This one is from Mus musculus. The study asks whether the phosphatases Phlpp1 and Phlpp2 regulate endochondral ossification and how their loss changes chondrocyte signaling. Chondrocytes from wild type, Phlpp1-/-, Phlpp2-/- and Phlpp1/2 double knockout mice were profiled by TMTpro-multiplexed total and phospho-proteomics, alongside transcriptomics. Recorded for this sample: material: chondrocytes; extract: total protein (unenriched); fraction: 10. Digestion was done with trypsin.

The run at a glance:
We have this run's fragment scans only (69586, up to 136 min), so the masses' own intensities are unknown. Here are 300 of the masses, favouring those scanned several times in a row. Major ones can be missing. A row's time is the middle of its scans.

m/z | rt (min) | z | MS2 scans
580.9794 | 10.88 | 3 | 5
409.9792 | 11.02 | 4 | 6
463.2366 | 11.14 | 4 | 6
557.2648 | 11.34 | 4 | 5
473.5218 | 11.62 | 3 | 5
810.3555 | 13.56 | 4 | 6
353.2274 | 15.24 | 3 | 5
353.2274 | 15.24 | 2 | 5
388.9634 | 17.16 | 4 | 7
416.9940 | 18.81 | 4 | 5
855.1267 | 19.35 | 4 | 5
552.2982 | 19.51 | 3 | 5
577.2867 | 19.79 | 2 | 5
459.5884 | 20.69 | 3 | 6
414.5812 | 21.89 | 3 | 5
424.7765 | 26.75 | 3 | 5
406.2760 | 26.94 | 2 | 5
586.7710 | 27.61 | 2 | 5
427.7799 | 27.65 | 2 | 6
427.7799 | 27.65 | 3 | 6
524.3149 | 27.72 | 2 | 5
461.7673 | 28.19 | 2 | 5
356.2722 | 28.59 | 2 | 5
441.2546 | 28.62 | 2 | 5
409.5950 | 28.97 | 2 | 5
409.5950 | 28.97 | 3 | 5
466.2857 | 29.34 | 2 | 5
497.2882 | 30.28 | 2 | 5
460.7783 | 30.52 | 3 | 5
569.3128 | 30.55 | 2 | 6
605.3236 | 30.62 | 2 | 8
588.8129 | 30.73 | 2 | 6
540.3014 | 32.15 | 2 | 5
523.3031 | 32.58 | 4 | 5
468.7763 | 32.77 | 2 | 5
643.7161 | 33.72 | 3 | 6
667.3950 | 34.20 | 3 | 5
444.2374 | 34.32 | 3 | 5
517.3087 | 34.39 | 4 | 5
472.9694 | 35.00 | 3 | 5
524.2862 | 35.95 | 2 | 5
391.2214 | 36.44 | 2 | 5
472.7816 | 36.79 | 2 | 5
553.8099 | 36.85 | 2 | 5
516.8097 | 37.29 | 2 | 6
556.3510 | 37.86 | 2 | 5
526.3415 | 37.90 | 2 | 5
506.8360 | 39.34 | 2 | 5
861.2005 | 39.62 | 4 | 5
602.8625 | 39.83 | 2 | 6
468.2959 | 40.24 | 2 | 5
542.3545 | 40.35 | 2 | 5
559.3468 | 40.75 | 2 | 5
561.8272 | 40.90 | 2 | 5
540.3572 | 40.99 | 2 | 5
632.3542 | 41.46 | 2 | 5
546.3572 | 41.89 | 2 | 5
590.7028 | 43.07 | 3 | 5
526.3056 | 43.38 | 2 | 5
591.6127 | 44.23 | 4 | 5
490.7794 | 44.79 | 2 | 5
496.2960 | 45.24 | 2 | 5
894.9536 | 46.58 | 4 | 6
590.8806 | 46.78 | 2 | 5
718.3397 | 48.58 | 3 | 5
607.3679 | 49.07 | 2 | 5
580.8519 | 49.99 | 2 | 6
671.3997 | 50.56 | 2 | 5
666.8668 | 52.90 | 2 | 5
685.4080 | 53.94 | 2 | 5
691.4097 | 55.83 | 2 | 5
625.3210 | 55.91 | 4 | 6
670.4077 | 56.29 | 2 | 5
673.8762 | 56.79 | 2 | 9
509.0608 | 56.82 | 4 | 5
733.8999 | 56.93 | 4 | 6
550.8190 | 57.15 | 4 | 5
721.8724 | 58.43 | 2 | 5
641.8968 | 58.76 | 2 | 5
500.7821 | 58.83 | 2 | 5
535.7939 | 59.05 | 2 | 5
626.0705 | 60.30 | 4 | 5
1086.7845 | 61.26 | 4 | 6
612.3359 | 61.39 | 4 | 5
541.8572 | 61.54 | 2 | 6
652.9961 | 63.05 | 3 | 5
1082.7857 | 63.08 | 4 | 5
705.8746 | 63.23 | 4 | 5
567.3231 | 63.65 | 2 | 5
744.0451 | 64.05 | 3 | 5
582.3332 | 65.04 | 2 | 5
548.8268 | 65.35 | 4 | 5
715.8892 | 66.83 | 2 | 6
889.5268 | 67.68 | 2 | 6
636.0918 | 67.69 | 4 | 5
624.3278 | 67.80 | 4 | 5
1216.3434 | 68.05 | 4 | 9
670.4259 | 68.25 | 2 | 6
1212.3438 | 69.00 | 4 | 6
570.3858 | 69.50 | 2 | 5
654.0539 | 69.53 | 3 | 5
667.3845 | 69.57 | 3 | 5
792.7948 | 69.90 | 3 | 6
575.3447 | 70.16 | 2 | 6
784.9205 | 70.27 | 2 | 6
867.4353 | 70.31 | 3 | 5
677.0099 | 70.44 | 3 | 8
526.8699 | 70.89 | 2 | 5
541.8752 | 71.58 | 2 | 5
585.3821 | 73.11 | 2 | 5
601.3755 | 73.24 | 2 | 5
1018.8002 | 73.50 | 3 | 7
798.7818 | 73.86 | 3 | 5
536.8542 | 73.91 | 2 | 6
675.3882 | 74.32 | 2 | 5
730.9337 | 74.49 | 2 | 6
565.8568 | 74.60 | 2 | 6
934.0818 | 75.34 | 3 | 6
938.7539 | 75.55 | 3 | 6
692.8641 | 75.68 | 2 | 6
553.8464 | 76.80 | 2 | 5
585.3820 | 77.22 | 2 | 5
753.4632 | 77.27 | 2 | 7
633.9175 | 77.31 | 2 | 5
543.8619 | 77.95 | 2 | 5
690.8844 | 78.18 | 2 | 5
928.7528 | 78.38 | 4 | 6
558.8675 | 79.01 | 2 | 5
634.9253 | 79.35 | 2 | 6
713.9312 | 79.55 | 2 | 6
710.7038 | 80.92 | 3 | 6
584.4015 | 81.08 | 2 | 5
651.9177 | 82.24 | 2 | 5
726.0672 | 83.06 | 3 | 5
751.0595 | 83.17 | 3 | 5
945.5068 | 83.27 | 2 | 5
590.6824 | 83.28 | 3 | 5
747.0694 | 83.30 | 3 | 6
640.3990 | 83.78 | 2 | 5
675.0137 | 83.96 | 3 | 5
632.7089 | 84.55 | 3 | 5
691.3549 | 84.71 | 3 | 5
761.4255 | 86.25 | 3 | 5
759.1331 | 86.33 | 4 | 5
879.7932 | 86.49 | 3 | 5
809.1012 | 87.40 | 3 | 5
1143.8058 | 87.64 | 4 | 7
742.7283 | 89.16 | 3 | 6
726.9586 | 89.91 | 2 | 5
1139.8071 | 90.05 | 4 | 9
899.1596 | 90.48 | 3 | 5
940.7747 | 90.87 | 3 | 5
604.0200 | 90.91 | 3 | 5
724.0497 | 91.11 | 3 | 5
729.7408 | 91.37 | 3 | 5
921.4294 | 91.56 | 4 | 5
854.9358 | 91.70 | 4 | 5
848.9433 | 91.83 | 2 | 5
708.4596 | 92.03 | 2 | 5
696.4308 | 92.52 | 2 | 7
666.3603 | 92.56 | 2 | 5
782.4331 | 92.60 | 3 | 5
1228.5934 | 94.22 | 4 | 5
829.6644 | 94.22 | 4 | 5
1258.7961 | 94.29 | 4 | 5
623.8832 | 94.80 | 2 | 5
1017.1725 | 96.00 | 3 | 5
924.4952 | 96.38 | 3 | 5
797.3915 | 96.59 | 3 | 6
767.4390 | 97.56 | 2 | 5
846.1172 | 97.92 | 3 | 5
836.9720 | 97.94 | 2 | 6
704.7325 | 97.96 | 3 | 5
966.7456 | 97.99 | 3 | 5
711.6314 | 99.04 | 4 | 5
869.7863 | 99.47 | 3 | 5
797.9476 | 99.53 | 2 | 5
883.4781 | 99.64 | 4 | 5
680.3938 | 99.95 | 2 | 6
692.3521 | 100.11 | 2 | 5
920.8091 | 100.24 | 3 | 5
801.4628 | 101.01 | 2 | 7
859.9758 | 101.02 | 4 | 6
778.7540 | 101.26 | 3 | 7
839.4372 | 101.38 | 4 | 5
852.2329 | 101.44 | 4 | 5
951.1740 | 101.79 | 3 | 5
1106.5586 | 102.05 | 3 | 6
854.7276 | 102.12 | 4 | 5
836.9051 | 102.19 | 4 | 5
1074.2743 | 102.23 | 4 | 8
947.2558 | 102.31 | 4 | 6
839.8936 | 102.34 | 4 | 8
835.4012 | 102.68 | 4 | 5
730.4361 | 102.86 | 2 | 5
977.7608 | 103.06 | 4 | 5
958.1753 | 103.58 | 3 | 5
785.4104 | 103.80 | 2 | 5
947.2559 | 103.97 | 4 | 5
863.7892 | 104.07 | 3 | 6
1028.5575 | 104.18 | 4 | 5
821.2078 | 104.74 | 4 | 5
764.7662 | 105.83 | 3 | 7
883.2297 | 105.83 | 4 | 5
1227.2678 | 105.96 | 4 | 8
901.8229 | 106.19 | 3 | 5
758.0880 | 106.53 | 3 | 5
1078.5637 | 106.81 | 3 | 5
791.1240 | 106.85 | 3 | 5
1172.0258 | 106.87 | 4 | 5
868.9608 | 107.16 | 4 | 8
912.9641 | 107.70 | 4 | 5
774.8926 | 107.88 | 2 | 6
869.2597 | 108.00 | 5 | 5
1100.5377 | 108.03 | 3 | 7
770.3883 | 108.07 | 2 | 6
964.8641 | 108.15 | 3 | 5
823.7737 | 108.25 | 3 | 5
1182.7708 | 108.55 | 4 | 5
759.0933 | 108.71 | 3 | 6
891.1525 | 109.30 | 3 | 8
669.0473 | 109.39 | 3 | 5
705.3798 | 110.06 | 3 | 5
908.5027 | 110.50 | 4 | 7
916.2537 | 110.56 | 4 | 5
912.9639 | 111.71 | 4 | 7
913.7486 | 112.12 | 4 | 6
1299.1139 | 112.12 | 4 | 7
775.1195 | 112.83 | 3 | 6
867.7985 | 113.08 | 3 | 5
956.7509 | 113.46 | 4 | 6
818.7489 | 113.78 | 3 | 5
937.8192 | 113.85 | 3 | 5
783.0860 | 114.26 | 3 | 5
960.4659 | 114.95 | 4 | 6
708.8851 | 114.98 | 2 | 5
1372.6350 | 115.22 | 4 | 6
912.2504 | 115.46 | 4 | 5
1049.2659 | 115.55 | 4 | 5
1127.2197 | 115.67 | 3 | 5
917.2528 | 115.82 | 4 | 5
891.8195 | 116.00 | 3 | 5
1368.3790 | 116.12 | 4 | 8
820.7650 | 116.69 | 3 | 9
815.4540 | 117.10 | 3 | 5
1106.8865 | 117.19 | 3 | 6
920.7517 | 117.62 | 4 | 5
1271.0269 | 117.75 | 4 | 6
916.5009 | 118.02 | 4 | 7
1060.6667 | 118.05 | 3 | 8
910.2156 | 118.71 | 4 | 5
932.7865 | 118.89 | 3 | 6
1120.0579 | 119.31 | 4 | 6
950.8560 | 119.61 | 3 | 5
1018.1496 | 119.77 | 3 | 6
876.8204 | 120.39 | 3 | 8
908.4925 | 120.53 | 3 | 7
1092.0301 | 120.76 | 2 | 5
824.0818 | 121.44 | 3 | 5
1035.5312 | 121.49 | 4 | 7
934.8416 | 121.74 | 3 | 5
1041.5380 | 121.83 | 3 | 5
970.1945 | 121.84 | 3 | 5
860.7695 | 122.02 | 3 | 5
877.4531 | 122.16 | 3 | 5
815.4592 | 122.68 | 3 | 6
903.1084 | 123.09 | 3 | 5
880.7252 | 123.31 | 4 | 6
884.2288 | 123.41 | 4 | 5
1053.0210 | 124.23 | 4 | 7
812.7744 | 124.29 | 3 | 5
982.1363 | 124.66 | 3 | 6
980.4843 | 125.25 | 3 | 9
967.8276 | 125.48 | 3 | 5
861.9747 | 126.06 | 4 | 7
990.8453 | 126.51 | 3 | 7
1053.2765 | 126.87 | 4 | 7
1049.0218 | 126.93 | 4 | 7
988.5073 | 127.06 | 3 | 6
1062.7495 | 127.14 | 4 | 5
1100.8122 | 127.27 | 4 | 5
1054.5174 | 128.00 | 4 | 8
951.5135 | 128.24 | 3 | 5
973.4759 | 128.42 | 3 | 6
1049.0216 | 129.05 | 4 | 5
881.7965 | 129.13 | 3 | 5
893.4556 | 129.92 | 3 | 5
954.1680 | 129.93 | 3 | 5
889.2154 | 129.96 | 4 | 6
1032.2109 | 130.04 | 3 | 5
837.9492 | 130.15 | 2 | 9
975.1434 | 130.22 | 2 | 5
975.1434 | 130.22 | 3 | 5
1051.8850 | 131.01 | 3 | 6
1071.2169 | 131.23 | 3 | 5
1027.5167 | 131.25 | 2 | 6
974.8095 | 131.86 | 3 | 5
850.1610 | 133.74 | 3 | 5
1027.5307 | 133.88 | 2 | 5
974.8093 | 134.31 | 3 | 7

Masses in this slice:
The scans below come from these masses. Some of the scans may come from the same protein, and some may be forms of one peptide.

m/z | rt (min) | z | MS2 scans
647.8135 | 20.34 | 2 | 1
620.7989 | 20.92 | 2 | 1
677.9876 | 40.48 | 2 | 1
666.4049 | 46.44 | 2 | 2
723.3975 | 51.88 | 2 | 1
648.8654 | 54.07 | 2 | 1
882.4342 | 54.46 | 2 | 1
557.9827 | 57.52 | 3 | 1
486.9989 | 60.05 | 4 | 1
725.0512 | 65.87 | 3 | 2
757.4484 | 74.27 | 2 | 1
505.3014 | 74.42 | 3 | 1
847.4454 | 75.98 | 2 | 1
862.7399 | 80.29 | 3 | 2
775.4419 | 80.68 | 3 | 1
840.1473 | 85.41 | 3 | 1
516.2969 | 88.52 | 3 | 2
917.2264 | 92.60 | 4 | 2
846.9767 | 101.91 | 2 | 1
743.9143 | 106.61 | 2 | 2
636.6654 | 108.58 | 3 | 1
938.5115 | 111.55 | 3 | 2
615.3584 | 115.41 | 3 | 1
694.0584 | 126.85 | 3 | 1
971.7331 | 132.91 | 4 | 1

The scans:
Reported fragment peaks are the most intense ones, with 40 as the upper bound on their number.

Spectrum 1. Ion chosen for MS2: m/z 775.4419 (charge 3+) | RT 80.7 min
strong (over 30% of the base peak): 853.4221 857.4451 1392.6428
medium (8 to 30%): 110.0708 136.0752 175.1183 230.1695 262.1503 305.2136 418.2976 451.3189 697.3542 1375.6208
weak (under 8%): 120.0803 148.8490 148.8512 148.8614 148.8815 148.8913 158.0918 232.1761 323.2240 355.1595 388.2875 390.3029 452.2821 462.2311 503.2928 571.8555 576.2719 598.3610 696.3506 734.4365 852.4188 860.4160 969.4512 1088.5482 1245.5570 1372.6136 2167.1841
ID: (+304.21)-LYK(+304.21)ELPDPQESIQR 0.90
Source protein: Serotransferrin (TF, Q29443, Bos taurus), a common contaminant
Matched peaks:
y7	857.4451
y1	175.1183
cleaved tag	305.2136
Imm-Y	136.0752
b1	418.2976
internal-PQE	355.1595
y4	503.2928
b7^2	734.4365
y1-NH3	158.0918
b4^2	571.8555
a1	390.3029
Likely co-fragmented peptide: (+304.21)-FEDYLNAESR, 2+, precursor 774.39. Ions: y2 262.1503, y4 462.2311, y5 576.2719, b3 696.3506, y7 852.4188

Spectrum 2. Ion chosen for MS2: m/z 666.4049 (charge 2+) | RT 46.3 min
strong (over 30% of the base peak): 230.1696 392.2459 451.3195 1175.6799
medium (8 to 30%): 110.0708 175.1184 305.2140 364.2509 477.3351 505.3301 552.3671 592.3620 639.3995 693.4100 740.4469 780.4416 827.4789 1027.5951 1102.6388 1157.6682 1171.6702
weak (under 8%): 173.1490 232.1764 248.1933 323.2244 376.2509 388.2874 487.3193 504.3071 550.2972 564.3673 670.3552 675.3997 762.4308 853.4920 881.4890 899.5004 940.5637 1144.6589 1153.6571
ID: (+304.21)-SISTSTK(+304.21) 0.99
Source protein: DnaJ homolog subfamily B member 6 (Dnajb6, O54946)
Matched peaks:
b1	392.2459
y1	451.3195
cleaved tag	305.2140
b2	505.3301
b3	592.3620
y5	827.4789
y3	639.3995
y2	552.3671
y4	740.4469
a2	477.3351
b5	780.4416
b4	693.4100
a1	364.2509
y6	940.5637
b5-H2O	762.4308
b6	881.4890
b4-H2O	675.3997
b2-H2O	487.3193
a3	564.3673
a6	853.4920

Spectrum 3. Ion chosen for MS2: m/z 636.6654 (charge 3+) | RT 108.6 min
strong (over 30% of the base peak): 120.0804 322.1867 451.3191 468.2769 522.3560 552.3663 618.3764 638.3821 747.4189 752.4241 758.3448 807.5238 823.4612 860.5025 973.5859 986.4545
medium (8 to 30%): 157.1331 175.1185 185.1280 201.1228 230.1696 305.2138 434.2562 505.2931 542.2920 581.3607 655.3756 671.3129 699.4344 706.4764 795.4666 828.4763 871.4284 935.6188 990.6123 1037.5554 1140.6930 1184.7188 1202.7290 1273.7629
ID: (+304.21)-YLGNAVDLSSFDFR 0.99
Source protein: Methyl-CpG-binding domain protein 2 (Mbd2, Q9Z2E1)
Matched peaks:
b4	752.4241
y2	322.1867
b5	823.4612
y8	986.4545
b3	638.3821
b1	468.2769
Imm-F	120.0804
y6	758.3448
b2	581.3607
y7	871.4284
cleaved tag	305.2138
y5	671.3129
b7	1037.5554
y1	175.1185
a5	795.4666

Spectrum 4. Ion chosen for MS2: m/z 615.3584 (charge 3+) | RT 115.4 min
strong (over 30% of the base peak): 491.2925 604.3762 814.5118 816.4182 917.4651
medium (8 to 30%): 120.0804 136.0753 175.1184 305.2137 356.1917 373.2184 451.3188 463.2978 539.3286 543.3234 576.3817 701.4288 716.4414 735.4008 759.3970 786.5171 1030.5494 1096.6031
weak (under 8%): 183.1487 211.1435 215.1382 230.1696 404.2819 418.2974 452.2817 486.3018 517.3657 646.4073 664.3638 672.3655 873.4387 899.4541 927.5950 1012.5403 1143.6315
ID: (+304.21)-WLPLITGSEGLPTR 0.99
Source protein: Cytosolic endo-beta-N-acetylglucosaminidase (Engase, Q8BX80)
Matched peaks:
b2	604.3762
b4	814.5118
y9	917.4651
b1	491.2925
y8	816.4182
y5	543.3234
y3-NH3	356.1917
y3	373.2184
y10	1030.5494
y7	759.3970
b3	701.4288
a2	576.3817
y1	175.1184
a4	786.5171
cleaved tag	305.2137
a1	463.2978
y6	672.3655
internal-LP-CO	183.1487
internal-LP	211.1435
y9-H2O	899.4541
y10-H2O	1012.5403
b5	927.5950
y11	1143.6315
y4	486.3018
internal-IT	215.1382

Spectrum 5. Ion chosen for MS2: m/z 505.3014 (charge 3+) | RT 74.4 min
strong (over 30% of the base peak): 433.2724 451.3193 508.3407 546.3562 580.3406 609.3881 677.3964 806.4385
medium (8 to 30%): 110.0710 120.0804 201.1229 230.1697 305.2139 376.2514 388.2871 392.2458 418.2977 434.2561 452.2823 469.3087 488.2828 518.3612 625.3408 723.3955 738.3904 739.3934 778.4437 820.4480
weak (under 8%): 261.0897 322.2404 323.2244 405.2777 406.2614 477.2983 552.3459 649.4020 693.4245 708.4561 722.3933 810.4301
ID: (+304.21)-QLMEVTGK(+304.21) 0.99
Source protein: Ubiquitin-associated protein 2 (Ubap2, Q91VX2)
Matched peaks:
b2	546.3562
y2	508.3407
b1	433.2724
b4	806.4385
y3	609.3881
b3	677.3964
y1	451.3193
cleaved tag	305.2139
a4	778.4437
a2	518.3612
internal-VT	201.1229
a1	405.2777
a3	649.4020
y4	708.4561
internal-ME	261.0897
Likely co-fragmented peptide: (+304.21)-FQIPPHAELR, 3+, precursor 504.63. Ions: y4 488.2828, b2 580.3406, y5 625.3408, b3 693.4245, y6 722.3933

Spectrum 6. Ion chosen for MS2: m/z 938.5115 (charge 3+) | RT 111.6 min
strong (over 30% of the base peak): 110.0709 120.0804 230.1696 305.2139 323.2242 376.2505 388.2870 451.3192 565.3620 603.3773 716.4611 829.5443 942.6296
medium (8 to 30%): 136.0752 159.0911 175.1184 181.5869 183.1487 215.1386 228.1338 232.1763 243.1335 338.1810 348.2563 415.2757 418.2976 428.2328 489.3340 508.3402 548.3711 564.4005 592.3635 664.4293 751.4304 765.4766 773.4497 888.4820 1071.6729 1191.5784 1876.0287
ID: (+304.21)-AINILLEGNSDTTSWETVGGK(+304.21) 0.99
Source protein: Ubiquitin-associated protein 2 (Ubap2, Q91VX2)
Matched peaks:
y3	565.3620
b4	716.4611
b5	829.5443
b3	603.3773
y1	451.3192
cleaved tag	305.2139
b6	942.6296
b1	376.2505
Imm-W	159.0911
y2	508.3402
y5	765.4766
a1	348.2563
b2	489.3340
y4	664.4293
internal-LE	243.1335
internal-LE-CO	215.1386
internal-IN	228.1338
b7	1071.6729

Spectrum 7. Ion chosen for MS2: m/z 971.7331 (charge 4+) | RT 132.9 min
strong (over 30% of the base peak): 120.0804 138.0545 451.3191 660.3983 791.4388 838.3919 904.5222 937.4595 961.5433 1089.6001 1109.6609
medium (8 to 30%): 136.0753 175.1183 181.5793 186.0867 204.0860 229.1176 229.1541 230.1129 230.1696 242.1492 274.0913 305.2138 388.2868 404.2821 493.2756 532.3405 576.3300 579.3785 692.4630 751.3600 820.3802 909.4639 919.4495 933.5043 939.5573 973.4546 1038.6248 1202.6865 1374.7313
ID: (+304.21)-GMEESVPTTDGSAESLYVQGMELFEEALQK(+304.21) 0.60 / other 0.40
Source protein: Mitoguardin 2 (Miga2, Q8BK03), if the peptide is right
Matched peaks:
y1	451.3191
b6	937.4595
b5	838.3919
Imm-F	120.0804
b6-H2O	919.4495
y2	579.3785
cleaved tag	305.2138
Imm-Y	136.0753
b4	751.3600
y3	692.4630
a6	909.4639
b5-H2O	820.3802
b2	493.2756

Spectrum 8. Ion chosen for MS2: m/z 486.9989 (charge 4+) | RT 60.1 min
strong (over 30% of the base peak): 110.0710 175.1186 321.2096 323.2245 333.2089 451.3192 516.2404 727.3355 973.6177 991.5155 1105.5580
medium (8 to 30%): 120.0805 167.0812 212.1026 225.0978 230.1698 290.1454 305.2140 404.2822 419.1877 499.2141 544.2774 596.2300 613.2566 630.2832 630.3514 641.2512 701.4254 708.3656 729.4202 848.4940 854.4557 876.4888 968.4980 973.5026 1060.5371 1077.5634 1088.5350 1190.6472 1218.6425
ID: (+304.21)-HSTVFDNLPNPEDR 0.99
Source protein: Serotransferrin (TF, Q29443, Bos taurus), a common contaminant
Matched peaks:
y4	516.2404
b7	1105.5580
y6	727.3355
b6	991.5155
Imm-H	110.0710
y1	175.1186
y2	290.1454
y5	630.2832
internal-PN	212.1026
b6-H2O	973.5026
a7	1077.5634
b4	729.4202
a5	848.4940
a8	1190.6472
b5	876.4888
cleaved tag	305.2140
y4-NH3	499.2141
y3	419.1877
b7-NH3	1088.5350
b7-H2O^2	544.2774
a4	701.4254
y5-NH3	613.2566
b3	630.3514
Imm-F	120.0805
b8	1218.6425

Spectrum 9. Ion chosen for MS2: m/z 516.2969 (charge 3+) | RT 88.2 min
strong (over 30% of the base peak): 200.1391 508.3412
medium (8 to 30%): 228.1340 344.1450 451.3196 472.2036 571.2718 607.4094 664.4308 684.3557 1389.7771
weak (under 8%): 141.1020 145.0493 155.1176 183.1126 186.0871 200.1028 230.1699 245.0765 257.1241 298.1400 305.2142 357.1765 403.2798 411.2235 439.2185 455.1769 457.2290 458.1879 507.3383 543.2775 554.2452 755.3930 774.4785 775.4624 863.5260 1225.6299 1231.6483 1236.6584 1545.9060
ID: (+42.01)-AGTQQRAQGRK(+304.21) 0.50 / other 0.50
Source protein: Ras association and DIL domains (Radil, D3YUE9), if the peptide is right
Matched peaks:
y3	664.4308
y1	451.3196
y2	607.4094
b6	684.3557
cleaved tag	305.2142
y4-NH3	775.4624
b7	755.3930
y5	863.5260

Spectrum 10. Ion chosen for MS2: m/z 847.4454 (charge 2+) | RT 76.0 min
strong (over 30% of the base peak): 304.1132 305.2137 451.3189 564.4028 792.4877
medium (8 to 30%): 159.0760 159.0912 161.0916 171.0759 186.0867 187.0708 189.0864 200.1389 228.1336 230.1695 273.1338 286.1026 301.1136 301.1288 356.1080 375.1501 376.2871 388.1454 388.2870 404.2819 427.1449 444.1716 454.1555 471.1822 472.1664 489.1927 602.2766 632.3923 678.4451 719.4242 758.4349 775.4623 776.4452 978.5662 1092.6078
ID: TSDANINWNNLK(+304.21) 0.99
Source protein: Serotransferrin (TF, Q29443, Bos taurus), a common contaminant
Matched peaks:
y1	451.3189
y4	792.4877
cleaved tag	305.2137
b3	304.1132
y2	564.4028
y3	678.4451
b3-H2O	286.1026
b2-H2O	171.0759
b5-NH3	472.1664
y6	1092.6078
b5	489.1927
internal-DAN	301.1136
internal-AN	186.0867
internal-NI	228.1336
internal-DA	187.0708
y5	978.5662
internal-NW	301.1288
b4	375.1501
b5-H2O	471.1822
Imm-W	159.0912
internal-NI-CO	200.1389
b2	189.0864
b6	602.2766
internal-NW-CO	273.1338
internal-DA-CO	159.0760
y4-NH3	775.4623
internal-SDAN	388.1454
a2	161.0916

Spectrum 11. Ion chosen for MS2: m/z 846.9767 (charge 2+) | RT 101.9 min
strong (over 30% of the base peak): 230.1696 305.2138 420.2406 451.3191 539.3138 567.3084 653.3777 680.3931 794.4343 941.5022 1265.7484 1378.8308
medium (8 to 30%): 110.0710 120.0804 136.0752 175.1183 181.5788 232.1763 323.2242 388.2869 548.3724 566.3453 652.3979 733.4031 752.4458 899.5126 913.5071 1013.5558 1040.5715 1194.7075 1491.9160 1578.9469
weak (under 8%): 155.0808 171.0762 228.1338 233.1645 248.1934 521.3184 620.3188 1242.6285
ID: (+304.21)-DFINFVSDK(+304.21) 0.99
Source protein: Thioredoxin-related transmembrane protein 1 (Tmx1, Q8VBT0)
Matched peaks:
b1	420.2406
y1	451.3191
b2	567.3084
b4	794.4343
cleaved tag	305.2138
a2	539.3138
y3	653.3777
b5	941.5022
b3	680.3931
a5	913.5071
a3	652.3979
y4	752.4458
Imm-F	120.0804
y2	566.3453
b6	1040.5715
y6	1013.5558
y5	899.5126
b8	1242.6285
internal-IN	228.1338

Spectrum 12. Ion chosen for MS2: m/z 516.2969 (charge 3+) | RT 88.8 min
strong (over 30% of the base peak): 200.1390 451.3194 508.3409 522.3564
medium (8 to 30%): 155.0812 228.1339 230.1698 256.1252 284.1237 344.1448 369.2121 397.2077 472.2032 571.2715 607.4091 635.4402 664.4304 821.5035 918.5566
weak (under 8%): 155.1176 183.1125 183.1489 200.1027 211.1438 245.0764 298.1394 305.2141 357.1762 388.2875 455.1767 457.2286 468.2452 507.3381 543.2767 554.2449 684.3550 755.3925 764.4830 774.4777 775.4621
ID: (+42.01)-AGTQQRAQGRK(+304.21) 0.40 / (+304.21)-QEYDALAK(+304.21) via the M+1 peak 0.10 / other 0.50
Source protein: Ras association and DIL domains (Radil, D3YUE9), if the peptide is right
Matched peaks (best match):
y1	451.3194
y3	664.4304
y2	607.4091
b6	684.3550
cleaved tag	305.2141
y4-NH3	775.4621
b7	755.3925

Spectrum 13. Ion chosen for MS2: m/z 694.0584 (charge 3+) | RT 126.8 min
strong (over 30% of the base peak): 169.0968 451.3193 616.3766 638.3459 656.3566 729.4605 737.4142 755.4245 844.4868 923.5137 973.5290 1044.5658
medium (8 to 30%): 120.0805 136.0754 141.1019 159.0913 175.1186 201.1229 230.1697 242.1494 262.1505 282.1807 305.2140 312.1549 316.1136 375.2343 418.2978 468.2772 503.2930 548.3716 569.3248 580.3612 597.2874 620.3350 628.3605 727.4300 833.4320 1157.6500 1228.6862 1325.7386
ID: (+304.21)-YTSVPALAEDILQLSR 0.99
Source protein: Mitoguardin 2 (Miga2, Q8BK03)
Matched peaks:
b4	755.4245
b3	656.3566
y9	1044.5658
b3-H2O	638.3459
y8	973.5290
b6	923.5137
y6	729.4605
y7	844.4868
internal-PA	169.0968
b4-H2O	737.4142
y5	616.3766
y10	1157.6500
y12	1325.7386
a4	727.4300
b1	468.2772
y11	1228.6862
y4	503.2930
b2	569.3248
internal-PAL	282.1807
internal-PA-CO	141.1019
y1	175.1186
cleaved tag	305.2140
Imm-Y	136.0754
y2	262.1505
internal-PALAED	597.2874
a3	628.3605
y3	375.2343
internal-LQ	242.1494
internal-AED	316.1136
internal-LS	201.1229

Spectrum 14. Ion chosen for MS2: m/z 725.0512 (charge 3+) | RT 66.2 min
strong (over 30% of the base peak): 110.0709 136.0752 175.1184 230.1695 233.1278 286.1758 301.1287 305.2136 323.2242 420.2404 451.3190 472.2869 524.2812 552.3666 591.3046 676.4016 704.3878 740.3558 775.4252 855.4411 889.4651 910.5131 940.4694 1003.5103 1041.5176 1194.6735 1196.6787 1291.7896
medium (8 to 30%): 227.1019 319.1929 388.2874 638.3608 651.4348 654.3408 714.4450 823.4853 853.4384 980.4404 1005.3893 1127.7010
ID: (+304.21)-DGNLANNPYSGDVTK(+304.21) 0.99
Source protein: Ubiquitin-associated protein 2 (Ubap2, Q91VX2)
Matched peaks:
y1	451.3190
b3	591.3046
cleaved tag	305.2136
y2	552.3666
b1	420.2404
b7	1003.5103
b4	704.3878
b5	775.4252
Imm-Y	136.0752
b6	889.4651
y6	910.5131
y5	823.4853
y3	651.4348

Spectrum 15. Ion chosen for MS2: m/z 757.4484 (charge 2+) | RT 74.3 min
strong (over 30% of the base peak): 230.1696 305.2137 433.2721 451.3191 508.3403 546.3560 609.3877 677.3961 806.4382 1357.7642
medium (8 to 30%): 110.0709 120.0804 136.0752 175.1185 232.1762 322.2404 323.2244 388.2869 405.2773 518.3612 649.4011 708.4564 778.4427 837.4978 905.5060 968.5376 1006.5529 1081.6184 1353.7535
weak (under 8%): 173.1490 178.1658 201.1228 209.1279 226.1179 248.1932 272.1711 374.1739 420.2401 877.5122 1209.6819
Same neutral mass as scan 5, in a different charge state and at about the same time. Recurring here: that scan's b1, b2, b3, b4, y1, y2, y3 and y4.
ID: (+304.21)-QLMEVTGK(+304.21) 0.99
Source protein: Ubiquitin-associated protein 2 (Ubap2, Q91VX2)
Matched peaks:
b1	433.2721
b4	806.4382
b2	546.3560
cleaved tag	305.2137
y1	451.3191
y3	609.3877
b3	677.3961
y2	508.3403
a1	405.2773
b5	905.5060
y4	708.4564
y5	837.4978
a2	518.3612
a4	778.4427
y6	968.5376
b6	1006.5529
a3	649.4011
y7	1081.6184
a5	877.5122
internal-LME	374.1739
internal-VT	201.1228

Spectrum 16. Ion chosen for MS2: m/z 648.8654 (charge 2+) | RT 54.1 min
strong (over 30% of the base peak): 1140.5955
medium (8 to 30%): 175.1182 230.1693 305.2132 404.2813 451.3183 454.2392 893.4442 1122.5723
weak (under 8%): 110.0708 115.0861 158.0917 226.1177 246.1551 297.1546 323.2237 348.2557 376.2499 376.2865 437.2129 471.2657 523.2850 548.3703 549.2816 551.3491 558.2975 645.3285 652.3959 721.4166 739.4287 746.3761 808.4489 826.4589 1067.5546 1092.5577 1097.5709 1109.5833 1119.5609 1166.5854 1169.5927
ID: (+304.21)-VFTSSPQAR 0.99
Source protein: DNA-directed RNA polymerase I subunit RPA34 (Polr1g, Q76KJ5)
Matched peaks:
y4-NH3	454.2392
y1	175.1182
b1	404.2813
y8	893.4442
cleaved tag	305.2132
y4	471.2657
a1	376.2865
b5	826.4589
b2	551.3491
internal-PQA	297.1546
y7	746.3761
y5	558.2975
y1-NH3	158.0917
b4	739.4287
b5-H2O	808.4489
y6	645.3285
b3	652.3959
y2	246.1551
b4-H2O	721.4166

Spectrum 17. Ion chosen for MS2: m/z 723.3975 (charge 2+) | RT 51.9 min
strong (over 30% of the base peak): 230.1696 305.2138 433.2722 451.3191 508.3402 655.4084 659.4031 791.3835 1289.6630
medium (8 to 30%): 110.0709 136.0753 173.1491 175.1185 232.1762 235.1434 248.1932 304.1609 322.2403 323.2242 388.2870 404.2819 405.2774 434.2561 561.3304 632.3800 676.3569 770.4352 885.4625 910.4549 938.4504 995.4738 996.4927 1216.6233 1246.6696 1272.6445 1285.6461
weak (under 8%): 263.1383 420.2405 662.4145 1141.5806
ID: (+304.21)-QQDDFGK(+304.21) 0.99
Source protein: Serotransferrin (TF, Q29443, Bos taurus), a common contaminant
Matched peaks:
cleaved tag	305.2138
b4	791.3835
b1	433.2722
y1	451.3191
y3	655.4084
y2	508.3402
b3	676.3569
a1	405.2774
y4	770.4352
b2	561.3304
b5	938.4504
y5	885.4625
b6	995.4738
a5	910.4549
y6-NH3	996.4927

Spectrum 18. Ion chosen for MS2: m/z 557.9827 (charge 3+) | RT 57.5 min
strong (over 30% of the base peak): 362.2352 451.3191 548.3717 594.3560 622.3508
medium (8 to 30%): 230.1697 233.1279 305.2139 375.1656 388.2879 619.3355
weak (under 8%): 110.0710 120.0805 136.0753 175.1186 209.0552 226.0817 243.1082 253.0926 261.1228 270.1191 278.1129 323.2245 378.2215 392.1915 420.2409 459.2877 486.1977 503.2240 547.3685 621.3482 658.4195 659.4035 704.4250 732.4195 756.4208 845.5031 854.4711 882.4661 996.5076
ID: (+304.21)-GPYPYNQPK(+304.21) 0.99
Source protein: RNA helicase aquarius (Aqr, Q8CFQ3)
Matched peaks:
b3	622.3508
y2	548.3717
a3	594.3560
y1	451.3191
b1	362.2352
internal-PY-CO	233.1279
cleaved tag	305.2139
internal-PYN	375.1656
internal-PY	261.1228
a5	854.4711
y3-NH3	659.4035
b5	882.4661
Imm-Y	136.0753
y3-H2O	658.4195
b6	996.5076
b2	459.2877
internal-NQ	243.1082
internal-YN	278.1129
internal-PYNQ	503.2240

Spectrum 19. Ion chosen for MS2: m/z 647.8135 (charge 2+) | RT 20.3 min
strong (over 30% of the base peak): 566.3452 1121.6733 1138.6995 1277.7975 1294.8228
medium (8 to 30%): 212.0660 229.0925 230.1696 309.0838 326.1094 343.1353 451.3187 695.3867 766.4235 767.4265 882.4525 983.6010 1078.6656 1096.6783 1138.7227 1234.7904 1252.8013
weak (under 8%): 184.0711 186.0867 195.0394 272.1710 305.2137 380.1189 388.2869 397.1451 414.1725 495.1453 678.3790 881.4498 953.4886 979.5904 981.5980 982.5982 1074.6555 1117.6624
ID: NNNADAEDK(+304.21) 0.99
Source protein: Polyglutamine-binding protein 1 (Pqbp1, Q91VJ5)
Matched peaks:
y2	566.3452
y1	451.3187
b2	229.0925
y3	695.3867
b2-NH3	212.0660
b3-NH3	326.1094
b3	343.1353
y4	766.4235
cleaved tag	305.2137
y5	881.4498
b4	414.1725
b4-NH3	397.1451

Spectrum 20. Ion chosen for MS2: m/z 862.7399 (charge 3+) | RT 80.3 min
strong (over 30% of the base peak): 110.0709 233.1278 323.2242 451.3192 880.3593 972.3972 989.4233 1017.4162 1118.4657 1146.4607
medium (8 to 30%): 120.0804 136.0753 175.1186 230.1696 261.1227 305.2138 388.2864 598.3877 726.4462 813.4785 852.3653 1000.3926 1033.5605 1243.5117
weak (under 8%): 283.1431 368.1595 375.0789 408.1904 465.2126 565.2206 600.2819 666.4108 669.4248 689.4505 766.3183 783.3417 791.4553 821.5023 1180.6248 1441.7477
ID: (+304.21)-C(+57.02)AC(+57.02)SN(-17.03)HEPYFGYSGAFK(+304.21) 0.75 / other 0.25
Source protein: Serotransferrin (TF, Q29443, Bos taurus), a common contaminant, if the peptide is right
Matched peaks:
a6	989.4233
b6	1017.4162
b7	1146.4607
b5	880.3593
y1	451.3192
Imm-H	110.0709
internal-PY-CO	233.1278
a7	1118.4657
Imm-Y	136.0753
y2	598.3877
cleaved tag	305.2138
y4	726.4462
y7	1033.5605
y5	813.4785
b8	1243.5117
a5	852.3653
internal-PY	261.1227
Imm-F	120.0804
b6-NH3	1000.3926
b7-NH3^2	565.2206
internal-PYFG	465.2126
y3	669.4248
internal-YFG	368.1595
b4	783.3417
y8	1180.6248
internal-PYF	408.1904

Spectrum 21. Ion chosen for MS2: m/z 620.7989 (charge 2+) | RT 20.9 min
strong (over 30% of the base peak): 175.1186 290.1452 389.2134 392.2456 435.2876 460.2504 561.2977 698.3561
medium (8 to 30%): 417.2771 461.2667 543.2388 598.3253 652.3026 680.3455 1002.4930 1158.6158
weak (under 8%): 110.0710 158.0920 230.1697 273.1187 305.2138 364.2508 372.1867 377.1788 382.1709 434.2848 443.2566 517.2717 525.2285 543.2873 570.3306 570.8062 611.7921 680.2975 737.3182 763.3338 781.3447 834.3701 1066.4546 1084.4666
ID: (+304.21)-SC(+47.98)HTAVDR 0.90
Source protein: Serotransferrin (TF, Q29443, Bos taurus), a common contaminant
Matched peaks:
y6	698.3561
y5	561.2977
y4	460.2504
y1	175.1186
y3	389.2134
b1	392.2456
y2	290.1452
y6-H2O	680.3455
b2	543.2388
a3	652.3026
b4-H2O	763.3338
b3	680.2975
y2-NH3	273.1187
p-H2O^2	611.7921
y5-H2O	543.2873
b2-H2O	525.2285
b4	781.3447
a1	364.2508
b5-H2O	834.3701
cleaved tag	305.2138
b4-H2O^2	382.1709
y1-NH3	158.0920
Imm-H	110.0710
y3-NH3	372.1867

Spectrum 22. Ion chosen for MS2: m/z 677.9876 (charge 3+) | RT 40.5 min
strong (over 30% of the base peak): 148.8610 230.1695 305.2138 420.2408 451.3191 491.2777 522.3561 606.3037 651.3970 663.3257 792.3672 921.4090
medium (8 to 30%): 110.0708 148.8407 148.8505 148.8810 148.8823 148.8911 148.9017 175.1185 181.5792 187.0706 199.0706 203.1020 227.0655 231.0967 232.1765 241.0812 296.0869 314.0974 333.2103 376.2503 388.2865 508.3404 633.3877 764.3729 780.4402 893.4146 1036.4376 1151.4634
ID: (+304.21)-DADGEEDDTEEAK(+304.21) 0.99
Source protein: RNA helicase aquarius (Aqr, Q8CFQ3)
Matched peaks:
y1	451.3191
b5	792.3672
y2	522.3561
b3	606.3037
b4	663.3257
y3	651.3970
cleaved tag	305.2138
b2	491.2777
b6	921.4090
b1	420.2408
b7	1036.4376
b8	1151.4634
internal-TE	231.0967
a5	764.3729
y3-H2O	633.3877
y4	780.4402
a6	893.4146
internal-TE-CO	203.1020
internal-AD	187.0706

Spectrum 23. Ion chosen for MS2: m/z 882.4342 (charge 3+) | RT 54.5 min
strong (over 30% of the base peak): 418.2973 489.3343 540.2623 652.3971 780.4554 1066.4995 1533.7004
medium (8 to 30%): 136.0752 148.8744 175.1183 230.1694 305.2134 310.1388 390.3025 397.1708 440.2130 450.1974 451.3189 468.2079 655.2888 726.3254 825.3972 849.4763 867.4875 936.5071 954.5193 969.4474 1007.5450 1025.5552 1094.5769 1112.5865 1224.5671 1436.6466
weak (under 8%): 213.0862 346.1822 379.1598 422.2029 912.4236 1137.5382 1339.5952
ID: (+304.21)-IAYQSSASPPDSAPGSVAN(+0.98)GHGGGR 0.99
Source protein: Ubiquitin-associated protein 2 (Ubap2, Q91VX2)
Matched peaks:
y6	540.2623
y12	1066.4995
b2	489.3343
b3	652.3971
b1	418.2973
y17	1533.7004
b4	780.4554
b8	1112.5865
y7	655.2888
y16	1436.6466
y8	726.3254
y14	1224.5671
b8-H2O	1094.5769
b7	1025.5552
b5-H2O	849.4763
b6	954.5193
Imm-Y	136.0752
b5	867.4875
internal-SPPD	397.1708
y11	969.4474
b6-H2O	936.5071
a1	390.3025
cleaved tag	305.2134
internal-PPD	310.1388
internal-AYQS	450.1974
b7-H2O	1007.5450
internal-PPDSA	468.2079
y9	825.3972
y1	175.1183
internal-PD	213.0862
y10	912.4236
y13	1137.5382
y4	346.1822
internal-YQS	379.1598
y15	1339.5952

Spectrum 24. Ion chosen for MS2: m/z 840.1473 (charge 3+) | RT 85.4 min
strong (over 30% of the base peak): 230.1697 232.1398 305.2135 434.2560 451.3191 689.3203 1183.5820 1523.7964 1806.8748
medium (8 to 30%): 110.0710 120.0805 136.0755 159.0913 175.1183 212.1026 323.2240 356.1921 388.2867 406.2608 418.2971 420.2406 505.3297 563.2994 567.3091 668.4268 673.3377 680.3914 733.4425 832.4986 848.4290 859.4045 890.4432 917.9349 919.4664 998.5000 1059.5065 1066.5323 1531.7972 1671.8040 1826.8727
ID: (+304.21)-TVVEVAK(+304.21)PNIGENWPTR 0.99
Source protein: RNA helicase aquarius (Aqr, Q8CFQ3)
Matched peaks:
y10	1183.5820
cleaved tag	305.2135
y1	175.1183
b2	505.3297
y3-NH3	356.1921
b1	406.2608
b4	733.4425
y7	859.4045
b7^2	668.4268
y5	673.3377
Imm-W	159.0913

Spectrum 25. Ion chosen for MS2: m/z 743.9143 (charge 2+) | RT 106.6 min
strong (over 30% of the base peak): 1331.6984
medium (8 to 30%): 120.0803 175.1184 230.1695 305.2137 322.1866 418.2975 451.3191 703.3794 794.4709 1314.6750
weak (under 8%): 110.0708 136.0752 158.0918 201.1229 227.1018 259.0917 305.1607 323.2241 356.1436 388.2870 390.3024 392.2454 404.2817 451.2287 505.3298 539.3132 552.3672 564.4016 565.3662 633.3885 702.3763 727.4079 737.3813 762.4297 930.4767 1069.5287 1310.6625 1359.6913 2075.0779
ID: (+304.21)-IFTQLEEFR 0.99
Source protein: RNA helicase aquarius (Aqr, Q8CFQ3)
Matched peaks:
y2	322.1866
b1	418.2975
cleaved tag	305.2137
Imm-F	120.0803
y1	175.1184
b4	794.4709
y8	1069.5287
y3	451.2287
b2	565.3662
a1	390.3024
y1-NH3	158.0918
y2-NH3	305.1607

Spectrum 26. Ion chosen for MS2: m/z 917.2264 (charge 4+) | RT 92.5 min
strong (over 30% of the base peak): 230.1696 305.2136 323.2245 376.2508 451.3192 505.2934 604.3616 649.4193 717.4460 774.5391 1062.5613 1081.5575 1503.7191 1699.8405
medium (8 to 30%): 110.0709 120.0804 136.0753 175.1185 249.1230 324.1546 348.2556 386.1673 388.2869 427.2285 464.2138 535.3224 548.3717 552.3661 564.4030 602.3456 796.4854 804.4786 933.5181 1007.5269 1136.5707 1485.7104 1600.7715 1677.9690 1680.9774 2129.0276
ID: (+304.21)-GTETSQVEHTEPVAQTEPPEGTFLFPTK(+304.21) 0.90
Source protein: DNA-directed RNA polymerase I subunit RPA34 (Polr1g, Q76KJ5)
Matched peaks:
y1	451.3192
y3	649.4193
cleaved tag	305.2136
b13	1699.8405
b11	1503.7191
Imm-F	120.0804
Imm-H	110.0709
b17	2129.0276
y4	796.4854
b8	1136.5707
y2	552.3661
b12	1600.7715
b11-H2O	1485.7104
internal-EPP	324.1546
b7	1007.5269

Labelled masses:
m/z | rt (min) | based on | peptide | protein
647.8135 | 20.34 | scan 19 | NNNADAEDK(+304.21) | Pqbp1
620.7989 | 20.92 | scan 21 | (+304.21)-SC(+47.98)HTAVDR | TF of Bos taurus, a contaminant
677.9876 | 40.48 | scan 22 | (+304.21)-DADGEEDDTEEAK(+304.21) | Aqr
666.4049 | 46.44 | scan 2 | (+304.21)-SISTSTK(+304.21) | Dnajb6
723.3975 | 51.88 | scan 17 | (+304.21)-QQDDFGK(+304.21) | TF of Bos taurus, a contaminant
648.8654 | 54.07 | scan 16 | (+304.21)-VFTSSPQAR | Polr1g
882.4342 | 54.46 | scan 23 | (+304.21)-IAYQSSASPPDSAPGSVAN(+0.98)GHGGGR | Ubap2
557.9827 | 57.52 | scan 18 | (+304.21)-GPYPYNQPK(+304.21) | Aqr
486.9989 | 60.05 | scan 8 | (+304.21)-HSTVFDNLPNPEDR | TF of Bos taurus, a contaminant
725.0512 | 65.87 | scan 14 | (+304.21)-DGNLANNPYSGDVTK(+304.21) | Ubap2
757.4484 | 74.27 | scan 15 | (+304.21)-QLMEVTGK(+304.21) | Ubap2
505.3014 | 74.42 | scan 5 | (+304.21)-QLMEVTGK(+304.21) | Ubap2
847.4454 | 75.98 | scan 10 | TSDANINWNNLK(+304.21) | TF of Bos taurus, a contaminant
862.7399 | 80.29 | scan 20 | (+304.21)-C(+57.02)AC(+57.02)SN(-17.03)HEPYFGYSGAFK(+304.21) (uncertain) | TF of Bos taurus, a contaminant, if the peptide is right
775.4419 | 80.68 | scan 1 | (+304.21)-LYK(+304.21)ELPDPQESIQR | TF of Bos taurus, a contaminant
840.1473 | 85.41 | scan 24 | (+304.21)-TVVEVAK(+304.21)PNIGENWPTR | Aqr
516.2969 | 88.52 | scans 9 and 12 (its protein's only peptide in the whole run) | (+42.01)-AGTQQRAQGRK(+304.21) (only a guess) | Radil, if the peptide is right (rests on one peptide)
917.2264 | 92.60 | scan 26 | (+304.21)-GTETSQVEHTEPVAQTEPPEGTFLFPTK(+304.21) | Polr1g
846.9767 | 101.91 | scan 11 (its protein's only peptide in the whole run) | (+304.21)-DFINFVSDK(+304.21) | Tmx1 (rests on one peptide)
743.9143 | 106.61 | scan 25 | (+304.21)-IFTQLEEFR | Aqr
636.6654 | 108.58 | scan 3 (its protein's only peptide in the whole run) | (+304.21)-YLGNAVDLSSFDFR | Mbd2 (rests on one peptide)
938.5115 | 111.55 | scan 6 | (+304.21)-AINILLEGNSDTTSWETVGGK(+304.21) | Ubap2
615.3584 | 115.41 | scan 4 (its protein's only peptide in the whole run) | (+304.21)-WLPLITGSEGLPTR | Engase (rests on one peptide)
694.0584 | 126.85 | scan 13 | (+304.21)-YTSVPALAEDILQLSR | Miga2
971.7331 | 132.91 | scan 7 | (+304.21)-GMEESVPTTDGSAESLYVQGMELFEEALQK(+304.21) (uncertain) | Miga2, if the peptide is right

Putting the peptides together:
- Scans 1, 8, 10, 17 and 21: 5 peptides of Serotransferrin (TF, Q29443, Bos taurus), a common contaminant. These scans cover residues 153-166, 230-243, 457-468, 472-479 and 630-636 of its 704 residues. Scan 20 may belong here too.
- Scans 5, 6, 14, 15 and 23: 4 peptides of Ubiquitin-associated protein 2 (Ubap2, Q91VX2). These scans cover residues 59-66, 85-105, 627-651 and 868-882 of its 1132 residues.
- Scans 16 and 26: 2 peptides of DNA-directed RNA polymerase I subunit RPA34 (Polr1g, Q76KJ5). These scans cover residues 82-90 and 251-278 of its 399 residues.
- Scans 18, 22, 24 and 25: 4 peptides of RNA helicase aquarius (Aqr, Q8CFQ3). These scans cover residues 518-534, 763-775, 788-796 and 1008-1016 of its 1481 residues.